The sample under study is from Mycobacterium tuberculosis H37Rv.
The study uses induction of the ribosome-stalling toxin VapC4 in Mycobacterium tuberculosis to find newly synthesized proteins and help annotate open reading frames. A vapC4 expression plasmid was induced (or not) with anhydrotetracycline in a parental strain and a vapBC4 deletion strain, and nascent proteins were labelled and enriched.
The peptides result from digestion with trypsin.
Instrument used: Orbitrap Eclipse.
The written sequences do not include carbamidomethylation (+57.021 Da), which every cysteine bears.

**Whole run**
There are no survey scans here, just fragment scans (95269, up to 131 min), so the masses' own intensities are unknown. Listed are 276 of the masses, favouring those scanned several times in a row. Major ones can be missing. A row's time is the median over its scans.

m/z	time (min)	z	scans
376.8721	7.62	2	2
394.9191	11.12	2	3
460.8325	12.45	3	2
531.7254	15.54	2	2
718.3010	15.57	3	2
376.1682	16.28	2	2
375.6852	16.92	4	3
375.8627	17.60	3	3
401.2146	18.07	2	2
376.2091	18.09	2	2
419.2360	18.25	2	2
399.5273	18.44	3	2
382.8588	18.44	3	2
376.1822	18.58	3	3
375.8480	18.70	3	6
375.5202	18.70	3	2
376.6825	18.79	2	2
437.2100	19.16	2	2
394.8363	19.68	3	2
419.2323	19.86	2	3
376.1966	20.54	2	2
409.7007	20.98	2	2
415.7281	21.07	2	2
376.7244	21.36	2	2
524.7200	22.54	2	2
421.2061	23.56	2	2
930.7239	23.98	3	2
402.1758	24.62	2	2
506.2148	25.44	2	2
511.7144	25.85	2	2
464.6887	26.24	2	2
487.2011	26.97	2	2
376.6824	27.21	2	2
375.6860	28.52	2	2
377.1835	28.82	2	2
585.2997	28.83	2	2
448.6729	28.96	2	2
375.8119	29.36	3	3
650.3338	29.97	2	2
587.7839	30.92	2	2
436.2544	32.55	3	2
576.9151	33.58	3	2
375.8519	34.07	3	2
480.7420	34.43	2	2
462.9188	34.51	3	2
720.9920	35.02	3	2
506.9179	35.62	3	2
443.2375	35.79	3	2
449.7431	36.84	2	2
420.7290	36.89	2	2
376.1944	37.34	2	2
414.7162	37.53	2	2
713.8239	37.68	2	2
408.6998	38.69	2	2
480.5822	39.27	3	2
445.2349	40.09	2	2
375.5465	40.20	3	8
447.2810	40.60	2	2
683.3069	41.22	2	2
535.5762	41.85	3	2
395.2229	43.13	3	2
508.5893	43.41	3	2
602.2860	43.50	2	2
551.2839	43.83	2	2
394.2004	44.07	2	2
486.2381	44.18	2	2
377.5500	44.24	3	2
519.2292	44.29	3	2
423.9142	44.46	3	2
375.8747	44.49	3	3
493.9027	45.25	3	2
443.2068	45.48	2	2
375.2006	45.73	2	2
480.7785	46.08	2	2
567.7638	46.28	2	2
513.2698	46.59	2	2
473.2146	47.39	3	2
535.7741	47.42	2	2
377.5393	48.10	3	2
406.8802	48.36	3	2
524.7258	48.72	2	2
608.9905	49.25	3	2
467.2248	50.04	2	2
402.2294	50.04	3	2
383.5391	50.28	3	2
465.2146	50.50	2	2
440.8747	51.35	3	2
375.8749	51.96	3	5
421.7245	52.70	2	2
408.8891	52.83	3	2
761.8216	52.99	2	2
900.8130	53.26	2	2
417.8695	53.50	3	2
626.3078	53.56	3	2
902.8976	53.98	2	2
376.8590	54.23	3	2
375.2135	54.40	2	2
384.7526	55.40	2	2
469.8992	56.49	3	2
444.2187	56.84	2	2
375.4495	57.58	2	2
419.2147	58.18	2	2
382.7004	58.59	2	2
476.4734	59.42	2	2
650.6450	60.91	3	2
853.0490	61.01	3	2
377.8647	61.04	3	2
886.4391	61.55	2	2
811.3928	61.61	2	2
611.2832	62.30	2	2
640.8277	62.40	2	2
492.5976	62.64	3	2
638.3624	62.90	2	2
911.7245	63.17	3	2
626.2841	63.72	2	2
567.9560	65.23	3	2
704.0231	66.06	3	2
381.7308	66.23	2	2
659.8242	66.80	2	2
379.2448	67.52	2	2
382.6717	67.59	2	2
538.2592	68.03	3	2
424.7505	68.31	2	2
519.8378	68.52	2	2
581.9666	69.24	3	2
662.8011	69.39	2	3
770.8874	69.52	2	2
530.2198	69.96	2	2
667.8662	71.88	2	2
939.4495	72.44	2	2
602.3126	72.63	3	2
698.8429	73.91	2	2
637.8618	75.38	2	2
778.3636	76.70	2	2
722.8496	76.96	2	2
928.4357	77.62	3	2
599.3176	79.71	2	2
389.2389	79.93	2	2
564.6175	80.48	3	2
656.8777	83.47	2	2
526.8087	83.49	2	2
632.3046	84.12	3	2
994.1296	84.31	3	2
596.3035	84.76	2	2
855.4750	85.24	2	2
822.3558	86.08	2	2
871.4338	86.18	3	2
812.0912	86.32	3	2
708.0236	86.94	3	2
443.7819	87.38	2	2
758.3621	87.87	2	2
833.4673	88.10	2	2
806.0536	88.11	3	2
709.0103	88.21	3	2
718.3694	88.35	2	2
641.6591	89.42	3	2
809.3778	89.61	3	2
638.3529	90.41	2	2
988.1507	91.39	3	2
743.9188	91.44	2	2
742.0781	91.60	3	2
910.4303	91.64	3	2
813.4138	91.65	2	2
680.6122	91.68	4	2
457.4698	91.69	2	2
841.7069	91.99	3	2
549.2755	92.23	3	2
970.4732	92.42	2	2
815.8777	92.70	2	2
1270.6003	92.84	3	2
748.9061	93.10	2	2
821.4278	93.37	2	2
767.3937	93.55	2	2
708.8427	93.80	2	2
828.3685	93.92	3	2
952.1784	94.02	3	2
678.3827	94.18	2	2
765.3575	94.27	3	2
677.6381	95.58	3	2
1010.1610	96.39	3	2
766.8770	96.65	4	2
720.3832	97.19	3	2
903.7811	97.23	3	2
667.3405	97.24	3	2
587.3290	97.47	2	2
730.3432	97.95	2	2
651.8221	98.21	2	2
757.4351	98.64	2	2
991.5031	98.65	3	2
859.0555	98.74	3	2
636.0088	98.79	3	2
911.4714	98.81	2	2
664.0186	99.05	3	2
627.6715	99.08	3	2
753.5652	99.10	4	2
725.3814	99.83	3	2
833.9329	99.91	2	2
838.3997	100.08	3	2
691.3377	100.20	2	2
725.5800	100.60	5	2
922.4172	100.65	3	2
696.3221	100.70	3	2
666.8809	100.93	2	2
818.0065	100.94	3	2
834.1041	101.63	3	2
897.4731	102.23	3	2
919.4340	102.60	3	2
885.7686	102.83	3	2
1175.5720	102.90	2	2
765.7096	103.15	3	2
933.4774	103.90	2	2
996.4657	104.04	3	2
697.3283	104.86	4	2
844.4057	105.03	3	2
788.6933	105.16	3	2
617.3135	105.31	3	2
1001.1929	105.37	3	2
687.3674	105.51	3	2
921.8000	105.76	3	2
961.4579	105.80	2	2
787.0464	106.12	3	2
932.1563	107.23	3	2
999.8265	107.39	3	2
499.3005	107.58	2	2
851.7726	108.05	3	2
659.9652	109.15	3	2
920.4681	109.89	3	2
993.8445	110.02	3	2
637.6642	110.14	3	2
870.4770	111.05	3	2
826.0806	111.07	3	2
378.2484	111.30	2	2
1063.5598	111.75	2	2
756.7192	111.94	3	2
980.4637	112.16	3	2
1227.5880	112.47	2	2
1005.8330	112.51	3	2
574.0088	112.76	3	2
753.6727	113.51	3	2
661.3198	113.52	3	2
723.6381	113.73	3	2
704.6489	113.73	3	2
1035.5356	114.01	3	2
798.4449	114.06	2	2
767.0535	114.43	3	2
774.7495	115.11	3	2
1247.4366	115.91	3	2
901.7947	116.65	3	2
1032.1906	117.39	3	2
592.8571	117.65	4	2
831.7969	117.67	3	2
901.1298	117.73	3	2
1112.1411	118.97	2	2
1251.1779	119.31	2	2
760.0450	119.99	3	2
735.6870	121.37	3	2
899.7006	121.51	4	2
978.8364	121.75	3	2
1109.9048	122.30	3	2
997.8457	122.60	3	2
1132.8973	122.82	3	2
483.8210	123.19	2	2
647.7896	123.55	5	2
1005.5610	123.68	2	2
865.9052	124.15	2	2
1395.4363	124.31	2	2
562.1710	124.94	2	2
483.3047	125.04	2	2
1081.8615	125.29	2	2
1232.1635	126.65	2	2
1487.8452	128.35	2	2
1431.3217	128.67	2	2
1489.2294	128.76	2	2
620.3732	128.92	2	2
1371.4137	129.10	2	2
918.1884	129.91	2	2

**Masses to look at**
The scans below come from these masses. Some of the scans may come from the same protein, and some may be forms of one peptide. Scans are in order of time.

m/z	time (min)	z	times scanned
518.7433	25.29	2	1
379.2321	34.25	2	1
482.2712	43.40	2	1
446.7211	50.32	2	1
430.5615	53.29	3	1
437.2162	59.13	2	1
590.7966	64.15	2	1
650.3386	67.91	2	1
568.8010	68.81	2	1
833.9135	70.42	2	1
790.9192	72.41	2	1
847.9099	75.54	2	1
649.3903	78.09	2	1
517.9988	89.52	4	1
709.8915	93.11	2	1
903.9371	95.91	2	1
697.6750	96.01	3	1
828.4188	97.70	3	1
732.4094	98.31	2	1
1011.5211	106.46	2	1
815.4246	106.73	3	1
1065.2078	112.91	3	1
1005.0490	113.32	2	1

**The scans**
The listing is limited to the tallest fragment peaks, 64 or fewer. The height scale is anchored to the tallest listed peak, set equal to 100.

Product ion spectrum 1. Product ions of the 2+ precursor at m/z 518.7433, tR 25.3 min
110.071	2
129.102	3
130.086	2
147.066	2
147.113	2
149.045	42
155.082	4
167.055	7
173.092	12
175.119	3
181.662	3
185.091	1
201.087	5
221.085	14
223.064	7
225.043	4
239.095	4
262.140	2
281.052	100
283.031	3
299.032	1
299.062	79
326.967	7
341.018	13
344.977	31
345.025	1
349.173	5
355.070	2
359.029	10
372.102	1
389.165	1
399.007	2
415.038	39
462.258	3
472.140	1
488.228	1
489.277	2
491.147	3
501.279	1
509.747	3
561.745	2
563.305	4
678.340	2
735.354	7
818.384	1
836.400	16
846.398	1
Potential peptides:
#1 AETGDTLSDK, 0.90
From: Elongation factor G-like protein (Rv0120c, P9WNM9) (or a close relative)
Annotation:
  147.113 y1
  262.140 y2
  349.173 y3
  462.258 y4
  563.305 y5
  735.354 y7
  836.400 y8
  201.087 b2
  129.102 y1-H2O
  130.086 y1-NH3
  818.384 y8-H2O
  173.092 a2

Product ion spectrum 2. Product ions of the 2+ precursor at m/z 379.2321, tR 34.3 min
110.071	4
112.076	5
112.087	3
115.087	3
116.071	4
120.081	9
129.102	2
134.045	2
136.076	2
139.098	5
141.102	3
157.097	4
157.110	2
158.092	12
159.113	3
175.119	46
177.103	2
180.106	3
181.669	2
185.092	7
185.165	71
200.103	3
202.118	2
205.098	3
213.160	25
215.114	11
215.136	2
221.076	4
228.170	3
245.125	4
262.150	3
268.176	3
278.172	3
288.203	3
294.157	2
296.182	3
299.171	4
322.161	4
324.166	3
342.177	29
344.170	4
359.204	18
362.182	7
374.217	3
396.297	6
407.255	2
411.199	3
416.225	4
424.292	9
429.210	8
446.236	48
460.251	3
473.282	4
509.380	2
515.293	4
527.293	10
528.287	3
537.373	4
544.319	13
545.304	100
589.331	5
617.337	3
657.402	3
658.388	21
Potential peptides:
#1 VLVSPSR, 0.99
From: ESX-3 secretion-associated protein EspG3 (espG3, P9WJC7)
Annotation:
  175.119 y1
  262.150 y2
  359.204 y3
  446.236 y4
  545.304 y5
  658.388 y6
  213.160 b2
  157.110 y1-H2O
  158.092 y1-NH3
  245.125 y2-NH3
  342.177 y3-NH3
  429.210 y4-NH3
  527.293 y5-H2O
  185.165 a2
  157.097 internal SP-CO
  185.092 internal SP
  112.087 immonium R-NH3

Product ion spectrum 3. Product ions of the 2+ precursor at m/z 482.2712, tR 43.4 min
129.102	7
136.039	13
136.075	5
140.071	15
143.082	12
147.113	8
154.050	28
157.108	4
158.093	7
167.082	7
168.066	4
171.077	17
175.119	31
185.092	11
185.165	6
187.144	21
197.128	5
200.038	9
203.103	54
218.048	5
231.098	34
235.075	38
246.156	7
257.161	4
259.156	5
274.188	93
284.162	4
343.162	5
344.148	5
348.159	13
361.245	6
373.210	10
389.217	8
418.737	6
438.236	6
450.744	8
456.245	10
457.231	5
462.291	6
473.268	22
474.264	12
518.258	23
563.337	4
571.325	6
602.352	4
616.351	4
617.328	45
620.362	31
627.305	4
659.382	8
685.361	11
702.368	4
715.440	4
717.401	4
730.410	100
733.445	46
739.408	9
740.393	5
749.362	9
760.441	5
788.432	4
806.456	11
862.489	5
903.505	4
Potential peptides:
#1 TELGTTTIK, 0.99
From: Putative antitoxin VapB51 (vapB51, I6WXS6)
Annotation:
  147.113 y1
  361.245 y3
  462.291 y4
  563.337 y5
  620.362 y6
  733.445 y7
  862.489 y8
  231.098 b2
  129.102 y1-H2O
  602.352 y6-H2O
  715.440 y7-H2O
  203.103 a2
  473.268 precursor-H2O²⁺
  373.210 internal LGTT
Likely co-fragmented peptide: SM(+15.99)LVEDVR/2 at m/z 482.74, with y1 175.119, b2 235.075, y2 274.188, b3 348.159, y3 389.217, y4 518.258, y5 617.328, y6 730.410

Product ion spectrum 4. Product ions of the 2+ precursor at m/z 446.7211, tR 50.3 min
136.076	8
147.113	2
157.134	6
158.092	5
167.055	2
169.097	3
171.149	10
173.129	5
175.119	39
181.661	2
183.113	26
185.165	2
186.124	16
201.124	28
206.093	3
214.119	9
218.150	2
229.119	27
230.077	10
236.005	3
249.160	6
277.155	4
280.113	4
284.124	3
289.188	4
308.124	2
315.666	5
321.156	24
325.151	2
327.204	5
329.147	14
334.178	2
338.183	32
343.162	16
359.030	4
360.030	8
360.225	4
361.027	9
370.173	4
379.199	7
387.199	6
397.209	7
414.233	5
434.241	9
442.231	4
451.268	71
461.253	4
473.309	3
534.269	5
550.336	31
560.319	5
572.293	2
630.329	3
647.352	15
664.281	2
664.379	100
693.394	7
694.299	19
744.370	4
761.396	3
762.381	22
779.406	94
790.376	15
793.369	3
Potential peptides:
#1 VVCFPDR, 0.90
From: ESX-3 secretion-associated protein EspG3 (espG3, P9WJC7)
Annotation:
  175.119 y1
  387.199 y3
  534.269 y4
  694.299 y5
  793.369 y6
  158.092 y1-NH3
  370.173 y3-NH3
  171.149 a2
Likely co-fragmented peptide: LDNVIYR/2 at m/z 446.75, with b2 229.119, y2 338.183, b3 343.162, b4 442.231, y3 451.268, y4 550.336, y5 664.379, y6 779.406

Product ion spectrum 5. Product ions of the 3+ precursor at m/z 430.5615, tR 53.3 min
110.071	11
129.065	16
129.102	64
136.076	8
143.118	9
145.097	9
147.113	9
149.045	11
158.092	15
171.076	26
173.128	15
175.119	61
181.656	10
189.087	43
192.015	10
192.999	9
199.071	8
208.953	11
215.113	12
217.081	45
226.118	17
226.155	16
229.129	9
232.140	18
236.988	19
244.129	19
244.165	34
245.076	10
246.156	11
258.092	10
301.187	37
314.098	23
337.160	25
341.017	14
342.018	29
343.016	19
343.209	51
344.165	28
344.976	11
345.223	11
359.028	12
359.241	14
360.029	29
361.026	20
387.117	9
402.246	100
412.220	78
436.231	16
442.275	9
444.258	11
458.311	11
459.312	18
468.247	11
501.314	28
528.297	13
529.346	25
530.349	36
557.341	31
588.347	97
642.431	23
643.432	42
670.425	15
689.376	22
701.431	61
Potential peptides:
#1 TDEDKLSVGLGR, 0.99
From: Elongation factor G-like protein (Rv0120c, P9WNM9) (or a close relative)
Annotation:
  175.119 y1
  232.140 y2
  345.223 y3
  402.246 y4
  501.314 y5
  588.347 y6
  701.431 y7
  217.081 b2
  158.092 y1-NH3
  215.113 y2-NH3
  528.297 y10-H2O²⁺
  199.071 b2-H2O
  189.087 a2
  226.118 internal SVG-H2O
  244.129 internal SVG
Likely co-fragmented peptide: SEIAVIAR/2 at m/z 429.76, with y2 246.156, y3 359.241, y4 458.311, y5 529.346, y6 642.431

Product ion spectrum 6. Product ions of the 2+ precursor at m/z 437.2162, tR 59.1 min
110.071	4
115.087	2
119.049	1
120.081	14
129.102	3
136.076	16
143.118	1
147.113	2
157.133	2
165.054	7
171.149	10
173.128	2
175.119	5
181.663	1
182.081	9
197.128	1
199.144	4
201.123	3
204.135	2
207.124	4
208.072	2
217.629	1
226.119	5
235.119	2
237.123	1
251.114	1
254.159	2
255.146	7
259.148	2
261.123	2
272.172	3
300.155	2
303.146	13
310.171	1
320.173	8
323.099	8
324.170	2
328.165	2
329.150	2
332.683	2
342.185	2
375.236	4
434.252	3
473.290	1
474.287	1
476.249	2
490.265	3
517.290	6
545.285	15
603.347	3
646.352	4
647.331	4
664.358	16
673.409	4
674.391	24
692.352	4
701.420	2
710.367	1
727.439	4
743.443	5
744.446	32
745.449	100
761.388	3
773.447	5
Potential peptides: unidentified

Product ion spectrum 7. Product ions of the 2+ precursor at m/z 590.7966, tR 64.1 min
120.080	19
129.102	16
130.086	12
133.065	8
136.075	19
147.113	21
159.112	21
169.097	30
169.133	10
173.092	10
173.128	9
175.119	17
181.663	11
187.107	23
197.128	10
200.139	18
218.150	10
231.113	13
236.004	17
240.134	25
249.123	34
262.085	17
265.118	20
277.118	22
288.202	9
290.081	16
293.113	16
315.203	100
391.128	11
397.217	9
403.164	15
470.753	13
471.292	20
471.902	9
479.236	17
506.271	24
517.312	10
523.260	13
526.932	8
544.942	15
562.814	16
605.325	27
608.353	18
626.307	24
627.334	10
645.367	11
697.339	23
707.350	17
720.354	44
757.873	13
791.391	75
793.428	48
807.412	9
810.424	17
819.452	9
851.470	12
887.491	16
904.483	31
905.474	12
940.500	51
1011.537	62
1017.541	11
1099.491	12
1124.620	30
Potential peptides:
#1 EFIADTSEIR, 0.99
From: Carboxylesterase B (caeB, P9WHR5)
Annotation:
  175.119 y1
  288.202 y2
  605.325 y5
  720.354 y6
  791.391 y7
  904.483 y8
  277.118 b2
  249.123 a2
  120.080 immonium F
Likely co-fragmented peptide: VSATCELAFGQHGVPAK/3 at m/z 591.30, with y1 147.113, b2 187.107, y2 218.150, y3 315.203, y5 471.292, y6 608.353, y8 793.428, y9 940.500, y10 1011.537, y11 1124.620

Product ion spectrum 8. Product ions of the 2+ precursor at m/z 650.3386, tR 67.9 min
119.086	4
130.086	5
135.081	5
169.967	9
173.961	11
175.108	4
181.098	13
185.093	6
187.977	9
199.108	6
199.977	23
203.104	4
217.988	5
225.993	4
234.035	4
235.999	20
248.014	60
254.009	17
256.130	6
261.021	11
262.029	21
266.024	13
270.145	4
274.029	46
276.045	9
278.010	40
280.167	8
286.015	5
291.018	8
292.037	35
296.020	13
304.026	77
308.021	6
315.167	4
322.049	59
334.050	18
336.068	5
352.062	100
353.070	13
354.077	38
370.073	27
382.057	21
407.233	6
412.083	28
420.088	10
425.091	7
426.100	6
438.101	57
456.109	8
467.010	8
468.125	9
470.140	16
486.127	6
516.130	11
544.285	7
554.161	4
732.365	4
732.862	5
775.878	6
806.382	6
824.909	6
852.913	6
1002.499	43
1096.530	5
Potential peptides:
#1 PTVPVFDGGTGPR, 0.70
From: Antitoxin VapB31 (vapB31, O53811), if the peptide is right
Annotation:
  544.285 y6
  806.382 y8
  1002.499 y10
  199.108 b2
  181.098 b2-H2O
  280.167 b3-H2O

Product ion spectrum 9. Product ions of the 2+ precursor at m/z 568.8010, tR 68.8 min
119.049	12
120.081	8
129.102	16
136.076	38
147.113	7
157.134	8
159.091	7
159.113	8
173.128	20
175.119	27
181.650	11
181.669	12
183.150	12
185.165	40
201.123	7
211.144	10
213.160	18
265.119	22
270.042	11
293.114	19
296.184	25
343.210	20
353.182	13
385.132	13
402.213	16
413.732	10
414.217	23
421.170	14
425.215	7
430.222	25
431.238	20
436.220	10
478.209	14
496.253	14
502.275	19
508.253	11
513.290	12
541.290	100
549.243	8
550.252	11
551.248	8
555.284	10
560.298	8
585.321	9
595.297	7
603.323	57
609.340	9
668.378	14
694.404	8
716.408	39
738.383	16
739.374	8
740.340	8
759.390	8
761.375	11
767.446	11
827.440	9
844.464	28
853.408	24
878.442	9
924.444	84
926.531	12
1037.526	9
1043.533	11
Potential peptides:
#1 VLADELASYR, 0.99
From: Phosphoribosyltransferase domain-containing protein (Rv2143, O06232)
Annotation:
  175.119 y1
  425.215 y3
  496.253 y4
  609.340 y5
  738.383 y6
  853.408 y7
  924.444 y8
  1037.526 y9
  213.160 b2
  185.165 a2
  136.076 immonium Y

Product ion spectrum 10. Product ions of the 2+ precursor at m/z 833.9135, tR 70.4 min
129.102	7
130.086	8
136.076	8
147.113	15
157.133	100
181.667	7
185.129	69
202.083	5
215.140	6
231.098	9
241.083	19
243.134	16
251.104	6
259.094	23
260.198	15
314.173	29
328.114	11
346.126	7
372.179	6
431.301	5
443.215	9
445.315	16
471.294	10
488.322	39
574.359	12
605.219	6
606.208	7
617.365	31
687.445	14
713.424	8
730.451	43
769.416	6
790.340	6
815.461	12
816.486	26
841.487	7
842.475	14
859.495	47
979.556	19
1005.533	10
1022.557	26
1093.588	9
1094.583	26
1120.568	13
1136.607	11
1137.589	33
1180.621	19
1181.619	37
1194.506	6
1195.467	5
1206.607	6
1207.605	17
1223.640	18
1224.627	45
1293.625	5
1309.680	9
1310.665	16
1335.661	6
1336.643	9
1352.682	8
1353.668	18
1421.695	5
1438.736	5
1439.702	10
Potential peptides:
#1 LAEERGAFPAFTDSR, 0.45
#2 HGAERM(+15.99)TRVSFGFR, 0.20
Another sequence also explains some of the peaks.
From: Vitamin B12-dependent ribonucleoside-diphosphate reductase (nrdZ, P9WH77), if the peptide is right
Annotation under the best match:
  1224.627 y11
  1353.668 y12
  185.129 b2
  314.173 b3
  443.215 b4
  1206.607 y11-H2O
  1207.605 y11-NH3
  1335.661 y12-H2O
  1336.643 y12-NH3
  157.133 a2

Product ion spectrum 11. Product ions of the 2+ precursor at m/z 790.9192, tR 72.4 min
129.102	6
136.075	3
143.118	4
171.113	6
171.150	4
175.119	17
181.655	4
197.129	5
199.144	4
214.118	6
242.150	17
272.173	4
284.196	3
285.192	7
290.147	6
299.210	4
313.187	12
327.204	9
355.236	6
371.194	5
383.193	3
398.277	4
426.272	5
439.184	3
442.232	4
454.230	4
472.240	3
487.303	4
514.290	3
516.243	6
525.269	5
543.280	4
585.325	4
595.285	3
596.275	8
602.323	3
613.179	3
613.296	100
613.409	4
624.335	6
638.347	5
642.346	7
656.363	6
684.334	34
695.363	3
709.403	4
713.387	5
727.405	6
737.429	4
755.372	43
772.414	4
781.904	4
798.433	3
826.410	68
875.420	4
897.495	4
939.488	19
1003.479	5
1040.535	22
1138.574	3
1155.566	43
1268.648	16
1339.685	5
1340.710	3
Potential peptides:
#1 VAAALDTLAAAPPEDR, 0.99
From: Putative antitoxin VapB51 (vapB51, I6WXS6)
Annotation:
  175.119 y1
  290.147 y2
  516.243 y4
  613.296 y5
  684.334 y6
  755.372 y7
  826.410 y8
  939.488 y9
  1040.535 y10
  1155.566 y11
  1268.648 y12
  1339.685 y13
  171.113 b2
  242.150 b3
  313.187 b4
  426.272 b5
  642.346 b7
  595.285 y5-H2O
  596.275 y5-NH3
  624.335 b7-H2O
  143.118 a2
  285.192 a4
  398.277 a5
  214.118 internal AAA
  327.204 internal AAAL
  371.194 internal AALD
  439.184 internal PPED

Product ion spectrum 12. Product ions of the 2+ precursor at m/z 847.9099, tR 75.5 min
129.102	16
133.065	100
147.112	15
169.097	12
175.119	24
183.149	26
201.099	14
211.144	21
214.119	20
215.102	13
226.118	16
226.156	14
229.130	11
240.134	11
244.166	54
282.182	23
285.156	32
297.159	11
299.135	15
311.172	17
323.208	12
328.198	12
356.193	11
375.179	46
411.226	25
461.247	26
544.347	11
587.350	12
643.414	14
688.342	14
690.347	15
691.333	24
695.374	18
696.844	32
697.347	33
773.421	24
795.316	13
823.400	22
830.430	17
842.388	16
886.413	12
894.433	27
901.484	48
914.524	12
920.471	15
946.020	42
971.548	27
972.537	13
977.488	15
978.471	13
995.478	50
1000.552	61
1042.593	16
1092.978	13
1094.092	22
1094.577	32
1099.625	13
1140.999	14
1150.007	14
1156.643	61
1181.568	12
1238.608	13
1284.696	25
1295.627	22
Potential peptides: no reliable match

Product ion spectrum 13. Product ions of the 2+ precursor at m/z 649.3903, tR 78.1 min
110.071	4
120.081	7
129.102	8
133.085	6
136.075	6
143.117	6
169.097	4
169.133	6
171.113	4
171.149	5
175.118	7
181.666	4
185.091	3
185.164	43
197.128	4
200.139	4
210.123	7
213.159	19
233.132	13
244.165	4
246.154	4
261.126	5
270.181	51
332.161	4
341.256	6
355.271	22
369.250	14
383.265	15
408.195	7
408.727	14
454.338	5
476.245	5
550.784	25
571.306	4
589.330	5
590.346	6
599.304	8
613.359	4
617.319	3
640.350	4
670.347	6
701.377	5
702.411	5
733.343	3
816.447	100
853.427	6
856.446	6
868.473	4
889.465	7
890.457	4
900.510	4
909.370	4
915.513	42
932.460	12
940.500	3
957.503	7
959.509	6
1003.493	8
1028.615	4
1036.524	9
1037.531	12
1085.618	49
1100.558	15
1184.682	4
Potential peptides:
#1 IVGIVPESTALAK, 0.99
From: Uncharacterized ABC transporter permease Rv2563 (Rv2563, P9WG15)
Annotation:
  590.346 y6
  816.447 y8
  408.727 y8²⁺
  915.513 y9
  1085.618 y11
  1184.682 y12
  213.159 b2
  270.181 b3
  383.265 b4
  129.102 y1-H2O
  200.139 y2-H2O
  701.377 y7-H2O
  185.164 a2
  355.271 a4
  143.117 internal GI-CO
  169.133 internal VP-CO
  171.113 internal GI
  197.128 internal VP
  369.250 internal VGIV
  599.304 internal PESTAL
Likely co-fragmented peptide: VVPADDLLTEAR/2 at m/z 649.85, with y1 175.118, y2 246.154, y4 476.245, y5 589.330, y6 702.411, y10 1100.558

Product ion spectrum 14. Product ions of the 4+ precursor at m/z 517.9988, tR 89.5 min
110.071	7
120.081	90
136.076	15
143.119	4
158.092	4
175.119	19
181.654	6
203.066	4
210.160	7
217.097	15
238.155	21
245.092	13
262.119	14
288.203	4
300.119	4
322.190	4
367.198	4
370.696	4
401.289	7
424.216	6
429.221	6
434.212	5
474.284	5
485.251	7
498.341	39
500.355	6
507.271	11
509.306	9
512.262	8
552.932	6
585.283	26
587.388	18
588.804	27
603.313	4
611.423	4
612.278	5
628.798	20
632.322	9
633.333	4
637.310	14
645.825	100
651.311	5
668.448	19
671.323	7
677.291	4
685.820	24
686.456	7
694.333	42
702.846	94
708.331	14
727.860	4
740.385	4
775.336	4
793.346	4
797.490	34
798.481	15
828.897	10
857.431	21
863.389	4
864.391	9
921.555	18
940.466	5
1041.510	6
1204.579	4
Potential peptides:
#1 SDIPSDLHYTAEHEWIR, 0.99
From: Glycine cleavage system H protein (gcvH, P9WN55)
Annotation:
  175.119 y1
  288.203 y2
  474.284 y3
  740.385 y5
  370.696 y5²⁺
  940.466 y7
  1041.510 y8
  1204.579 y9
  671.323 y10²⁺
  727.860 y11²⁺
  828.897 y13²⁺
  552.932 y13³⁺
  585.283 y14³⁺
  203.066 b2
  158.092 y1-NH3
  110.071 immonium H
  136.076 immonium Y

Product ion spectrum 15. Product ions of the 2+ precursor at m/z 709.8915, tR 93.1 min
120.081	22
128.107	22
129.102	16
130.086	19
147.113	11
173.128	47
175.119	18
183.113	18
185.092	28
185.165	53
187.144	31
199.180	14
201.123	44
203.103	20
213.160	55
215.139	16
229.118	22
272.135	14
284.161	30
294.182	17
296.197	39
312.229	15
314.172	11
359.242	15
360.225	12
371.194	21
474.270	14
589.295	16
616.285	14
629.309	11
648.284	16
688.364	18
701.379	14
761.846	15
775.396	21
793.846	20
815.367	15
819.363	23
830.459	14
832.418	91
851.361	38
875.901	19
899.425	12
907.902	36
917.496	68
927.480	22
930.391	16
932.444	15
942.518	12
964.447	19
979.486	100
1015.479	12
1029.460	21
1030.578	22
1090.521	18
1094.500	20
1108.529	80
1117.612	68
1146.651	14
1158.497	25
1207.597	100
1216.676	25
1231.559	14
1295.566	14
Potential peptides:
#1 TTVSISDEILAAAK, 0.99
From: Antitoxin VapB31 (vapB31, O53811)
Annotation:
  147.113 y1
  360.225 y4
  830.459 y8
  917.496 y9
  1030.578 y10
  1117.612 y11
  1216.676 y12
  203.103 b2
  129.102 y1-H2O
  130.086 y1-NH3
  201.123 y2-NH3
  185.092 b2-H2O
  284.161 b3-H2O
  371.194 b4-H2O
  701.379 precursor-NH3²⁺
Likely co-fragmented peptide: VTLLDGAYHEVDSSEM(+15.99)AFK/3 at m/z 710.00, with y2 294.182, y8 930.391, y9 1029.460, y10 1158.497, y11 1295.566

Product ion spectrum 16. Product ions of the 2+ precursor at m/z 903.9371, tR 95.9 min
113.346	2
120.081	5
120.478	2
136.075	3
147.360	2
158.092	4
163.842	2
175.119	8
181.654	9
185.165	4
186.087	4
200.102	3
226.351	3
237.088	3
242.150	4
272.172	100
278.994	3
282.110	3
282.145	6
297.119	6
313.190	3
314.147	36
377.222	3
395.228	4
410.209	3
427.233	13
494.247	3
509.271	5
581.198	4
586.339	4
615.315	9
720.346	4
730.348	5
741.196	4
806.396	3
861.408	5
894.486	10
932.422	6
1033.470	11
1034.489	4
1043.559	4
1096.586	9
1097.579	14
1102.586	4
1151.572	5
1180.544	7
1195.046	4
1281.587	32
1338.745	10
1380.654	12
Potential peptides:
#1 NAQLVTFTAMDIDDPR, 0.99
From: ESX-3 secretion-associated protein EspG3 (espG3, P9WJC7)
Annotation:
  175.119 y1
  272.172 y2
  615.315 y5
  730.348 y6
  932.422 y8
  1033.470 y9
  1180.544 y10
  1281.587 y11
  1380.654 y12
  186.087 b2
  314.147 b3
  427.233 b4
  297.119 b3-NH3
  410.209 b4-NH3
  509.271 b5-NH3
  158.092 a2
  200.102 internal AQ
  242.150 internal QL
  313.190 internal AQL
  120.081 immonium F

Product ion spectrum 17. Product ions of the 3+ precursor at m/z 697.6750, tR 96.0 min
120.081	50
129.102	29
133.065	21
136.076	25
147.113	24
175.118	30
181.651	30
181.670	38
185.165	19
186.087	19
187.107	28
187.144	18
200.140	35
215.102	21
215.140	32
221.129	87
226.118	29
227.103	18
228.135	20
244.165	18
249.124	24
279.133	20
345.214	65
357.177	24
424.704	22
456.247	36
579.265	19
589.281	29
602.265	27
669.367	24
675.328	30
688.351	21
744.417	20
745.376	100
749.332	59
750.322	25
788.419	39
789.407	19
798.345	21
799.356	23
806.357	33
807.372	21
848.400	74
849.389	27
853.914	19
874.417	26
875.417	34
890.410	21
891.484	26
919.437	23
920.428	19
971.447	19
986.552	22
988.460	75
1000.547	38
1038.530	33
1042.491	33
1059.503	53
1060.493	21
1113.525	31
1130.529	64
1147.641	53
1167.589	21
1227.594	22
Potential peptides:
#1 AADCALFVIAANEGVDEPTK, 0.99
From: Elongation factor G-like protein (Rv0120c, P9WNM9) (or a close relative)
Annotation:
  147.113 y1
  345.214 y3
  589.281 y5
  688.351 y6
  745.376 y7
  874.417 y8
  988.460 y9
  1059.503 y10
  1130.529 y11
  602.265 b6
  749.332 b7
  848.400 b8
  129.102 y1-H2O
  456.247 y4-H2O
  971.447 y9-NH3
  1113.525 y11-NH3
  120.081 immonium F

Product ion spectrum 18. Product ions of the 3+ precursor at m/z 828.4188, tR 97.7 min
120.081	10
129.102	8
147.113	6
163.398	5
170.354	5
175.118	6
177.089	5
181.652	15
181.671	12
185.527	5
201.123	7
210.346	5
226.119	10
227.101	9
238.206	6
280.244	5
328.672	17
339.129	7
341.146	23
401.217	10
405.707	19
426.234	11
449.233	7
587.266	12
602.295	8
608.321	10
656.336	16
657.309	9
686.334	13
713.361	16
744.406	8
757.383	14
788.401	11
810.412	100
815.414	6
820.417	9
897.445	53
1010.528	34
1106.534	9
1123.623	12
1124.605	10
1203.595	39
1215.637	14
Potential peptides:
#1 LSDEAAVAGQFDGVLLSPGPGTPER, 0.99
From: Anthranilate synthase component 2 (trpG, P9WN35)
Annotation:
  175.118 y1
  401.217 y3
  656.336 y6
  328.672 y6²⁺
  713.361 y7
  810.412 y8
  405.707 y8²⁺
  897.445 y9
  449.233 y9²⁺
  1010.528 y10
  1123.623 y11
  201.123 b2
  587.266 b6
  686.334 b7
  757.383 b8
  227.101 internal PE
  120.081 immonium F

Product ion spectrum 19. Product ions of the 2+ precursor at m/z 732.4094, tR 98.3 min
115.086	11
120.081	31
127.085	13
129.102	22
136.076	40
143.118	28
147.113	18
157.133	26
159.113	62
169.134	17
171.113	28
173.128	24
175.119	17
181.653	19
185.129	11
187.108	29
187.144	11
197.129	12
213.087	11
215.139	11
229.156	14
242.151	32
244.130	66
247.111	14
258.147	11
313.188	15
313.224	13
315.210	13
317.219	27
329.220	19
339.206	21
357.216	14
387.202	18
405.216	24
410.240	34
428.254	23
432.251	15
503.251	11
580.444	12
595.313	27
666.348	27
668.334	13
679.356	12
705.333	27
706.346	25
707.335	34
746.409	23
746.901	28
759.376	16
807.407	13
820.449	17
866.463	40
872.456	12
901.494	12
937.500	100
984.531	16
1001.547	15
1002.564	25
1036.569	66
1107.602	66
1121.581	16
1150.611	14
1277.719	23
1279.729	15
Potential peptides:
#1 SVGLAVASLAYDGIK, 0.99
From: Elongation factor G-like protein (Rv0120c, P9WNM9) (or a close relative)
Annotation:
  147.113 y1
  317.219 y3
  432.251 y4
  595.313 y5
  666.348 y6
  866.463 y8
  937.500 y9
  1036.569 y10
  1107.602 y11
  1277.719 y13
  187.108 b2
  244.130 b3
  357.216 b4
  428.254 b5
  129.102 y1-H2O
  339.206 b4-H2O
  410.240 b5-H2O
  159.113 a2
  329.220 a4
  143.118 internal GL-CO
  157.133 internal LA-CO
  171.113 internal GL
  185.129 internal LA
  242.151 internal GLA
  258.147 internal VAS
  136.076 immonium Y

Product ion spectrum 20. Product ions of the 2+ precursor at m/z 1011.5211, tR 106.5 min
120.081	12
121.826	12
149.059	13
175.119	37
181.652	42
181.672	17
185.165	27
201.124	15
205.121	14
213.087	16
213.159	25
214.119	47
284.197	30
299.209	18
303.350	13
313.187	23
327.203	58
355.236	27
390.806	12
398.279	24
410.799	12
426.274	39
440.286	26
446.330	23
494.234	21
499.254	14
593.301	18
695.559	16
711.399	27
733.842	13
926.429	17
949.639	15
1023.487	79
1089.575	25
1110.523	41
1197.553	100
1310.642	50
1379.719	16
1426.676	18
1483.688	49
Potential peptides: not identified

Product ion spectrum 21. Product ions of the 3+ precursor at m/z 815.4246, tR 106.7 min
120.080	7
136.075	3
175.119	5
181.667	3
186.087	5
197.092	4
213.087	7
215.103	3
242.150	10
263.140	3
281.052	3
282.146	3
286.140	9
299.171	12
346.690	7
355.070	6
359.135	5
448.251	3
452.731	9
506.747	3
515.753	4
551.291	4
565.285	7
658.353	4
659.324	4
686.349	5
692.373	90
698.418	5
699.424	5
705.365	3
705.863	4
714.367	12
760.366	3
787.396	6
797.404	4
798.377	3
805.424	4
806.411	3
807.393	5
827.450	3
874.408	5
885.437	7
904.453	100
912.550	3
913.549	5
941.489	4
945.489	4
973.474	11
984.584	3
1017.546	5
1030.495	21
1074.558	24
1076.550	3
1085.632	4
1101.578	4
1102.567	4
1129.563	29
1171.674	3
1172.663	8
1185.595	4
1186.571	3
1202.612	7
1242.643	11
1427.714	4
Potential peptides:
#1 TSSVFHTNVGVLQGLPDPFTATR, 0.99
From: Anthranilate synthase component 2 (trpG, P9WN35)
Annotation:
  175.119 y1
  448.251 y4
  692.373 y6
  346.690 y6²⁺
  807.393 y7
  904.453 y8
  452.731 y8²⁺
  1074.558 y10
  1202.612 y11
  658.353 y12²⁺
  760.366 b7
  874.408 b8
  973.474 b9
  1030.495 b10
  515.753 b10²⁺
  1129.563 b11
  565.285 b11²⁺
  1242.643 b12
  1427.714 b14
  714.367 b14²⁺
  1185.595 y11-NH3
  506.747 b10-H2O²⁺
  705.365 b14-H2O²⁺
  186.087 internal QG
  213.087 internal PD
  242.150 internal LQ
  299.171 internal LQG
  120.080 immonium F
  705.863 b14-H2O²⁺ 13C
Likely co-fragmented peptide: GWDVSTATLPELLAR/2 at m/z 814.94, with b3 359.135, y6 698.418, y8 912.550, y11 1171.674

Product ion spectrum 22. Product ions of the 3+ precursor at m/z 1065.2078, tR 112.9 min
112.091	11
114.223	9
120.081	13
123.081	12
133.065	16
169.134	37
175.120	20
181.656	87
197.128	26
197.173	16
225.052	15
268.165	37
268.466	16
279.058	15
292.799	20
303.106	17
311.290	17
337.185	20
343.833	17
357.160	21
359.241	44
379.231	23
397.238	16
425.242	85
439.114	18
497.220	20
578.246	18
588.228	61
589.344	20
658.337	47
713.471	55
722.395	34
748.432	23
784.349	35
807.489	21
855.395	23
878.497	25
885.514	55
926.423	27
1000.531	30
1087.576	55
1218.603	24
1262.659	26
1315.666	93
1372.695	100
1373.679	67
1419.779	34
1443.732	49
Potential peptides:
#1 SLPVIDISAPVCCAPVAAGPMSDGDALAVALR, 0.90
From: Possible transcriptional regulatory protein (Probably ArsR-family) (Rv2640c, I6Y1A7)
Annotation:
  175.120 y1
  359.241 y3
  713.471 y7
  885.514 y9
  1000.531 y10
  1087.576 y11
  1218.603 y12
  1315.666 y13
  658.337 y13²⁺
  1372.695 y14
  1443.732 y15
  397.238 b4
  379.231 b4-H2O
  878.497 b9-H2O
  169.134 internal PV-CO
  197.128 internal PV
  268.165 internal APV
  357.160 internal PVC
  425.242 internal PVID
  588.228 internal PVCCA

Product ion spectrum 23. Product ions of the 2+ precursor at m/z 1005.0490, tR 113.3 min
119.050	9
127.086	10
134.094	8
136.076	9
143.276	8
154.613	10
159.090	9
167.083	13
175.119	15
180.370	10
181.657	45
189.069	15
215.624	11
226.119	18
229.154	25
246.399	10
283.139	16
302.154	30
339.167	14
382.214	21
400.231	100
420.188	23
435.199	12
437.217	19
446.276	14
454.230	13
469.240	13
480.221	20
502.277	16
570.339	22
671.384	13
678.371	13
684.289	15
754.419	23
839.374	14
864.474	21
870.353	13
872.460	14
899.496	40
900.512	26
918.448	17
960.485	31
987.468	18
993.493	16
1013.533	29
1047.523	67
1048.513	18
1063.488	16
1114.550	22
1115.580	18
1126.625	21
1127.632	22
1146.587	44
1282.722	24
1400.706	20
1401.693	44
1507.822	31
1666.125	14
Potential peptides:
#1 MGLLSPQGVINPAVADWIK, 0.90
From: ESX-3 secretion-associated protein EspG3 (espG3, P9WJC7)
Annotation:
  446.276 y3
  899.496 y8
  1013.533 y9
  1126.625 y10
  1282.722 y12
  1507.822 y14
  754.419 y14²⁺
  189.069 b2
  302.154 b3
  502.277 b5
  283.139 internal PQG
  454.230 internal PAVAD
  159.090 immonium W
  1127.632 y10 13C

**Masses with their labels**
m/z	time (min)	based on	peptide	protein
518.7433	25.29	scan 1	AETGDTLSDK	Rv0120c (or a close relative)
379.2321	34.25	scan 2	VLVSPSR	espG3
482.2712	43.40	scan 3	TELGTTTIK	vapB51
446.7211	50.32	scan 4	VVCFPDR	espG3
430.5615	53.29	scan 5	TDEDKLSVGLGR	Rv0120c (or a close relative)
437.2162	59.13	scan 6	unassigned	-
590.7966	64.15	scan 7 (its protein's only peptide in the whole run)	EFIADTSEIR	caeB (rests on one peptide)
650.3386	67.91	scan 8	PTVPVFDGGTGPR (uncertain)	vapB31, if the peptide is right
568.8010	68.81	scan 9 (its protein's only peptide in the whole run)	VLADELASYR	Phosphoribosyltransferase domain-containing protein (O06232) (rests on one peptide)
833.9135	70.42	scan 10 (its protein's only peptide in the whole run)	LAEERGAFPAFTDSR (only a guess)	nrdZ, if the peptide is right (rests on one peptide)
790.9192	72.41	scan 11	VAAALDTLAAAPPEDR	vapB51
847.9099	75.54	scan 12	unassigned	-
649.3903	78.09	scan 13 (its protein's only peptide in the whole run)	IVGIVPESTALAK	Rv2563 (rests on one peptide)
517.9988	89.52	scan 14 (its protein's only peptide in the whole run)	SDIPSDLHYTAEHEWIR	gcvH (rests on one peptide)
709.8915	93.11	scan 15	TTVSISDEILAAAK	vapB31
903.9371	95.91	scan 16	NAQLVTFTAMDIDDPR	espG3
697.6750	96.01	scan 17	AADCALFVIAANEGVDEPTK	Rv0120c (or a close relative)
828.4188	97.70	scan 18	LSDEAAVAGQFDGVLLSPGPGTPER	trpG
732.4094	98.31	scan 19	SVGLAVASLAYDGIK	Rv0120c (or a close relative)
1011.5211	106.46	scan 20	unassigned	-
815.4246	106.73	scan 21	TSSVFHTNVGVLQGLPDPFTATR	trpG
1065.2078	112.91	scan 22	SLPVIDISAPVCCAPVAAGPMSDGDALAVALR	Possible transcriptional regulatory protein (Probably ArsR-family) (I6Y1A7)
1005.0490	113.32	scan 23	MGLLSPQGVINPAVADWIK	espG3

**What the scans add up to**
- Scans 1, 5, 17 and 19: 4 peptides of Elongation factor G-like protein (Rv0120c, P9WNM9). These scans cover residues 75-89, 111-130, 405-414 and 440-451 of its 714 residues. Each could also come from a close relative.
- Scans 2, 4, 16 and 23: 4 peptides of ESX-3 secretion-associated protein EspG3 (espG3, P9WJC7). These scans cover residues 57-82, 127-142 and 240-246 of its 295 residues.
- Scans 3 and 11: 2 peptides of Putative antitoxin VapB51 (vapB51, I6WXS6). These scans cover residues 18-26 and 44-59 of its 64 residues.
- Scans 18 and 21: 2 peptides of Anthranilate synthase component 2 (trpG, P9WN35). These scans cover residues 37-61 and 108-130 of its 232 residues.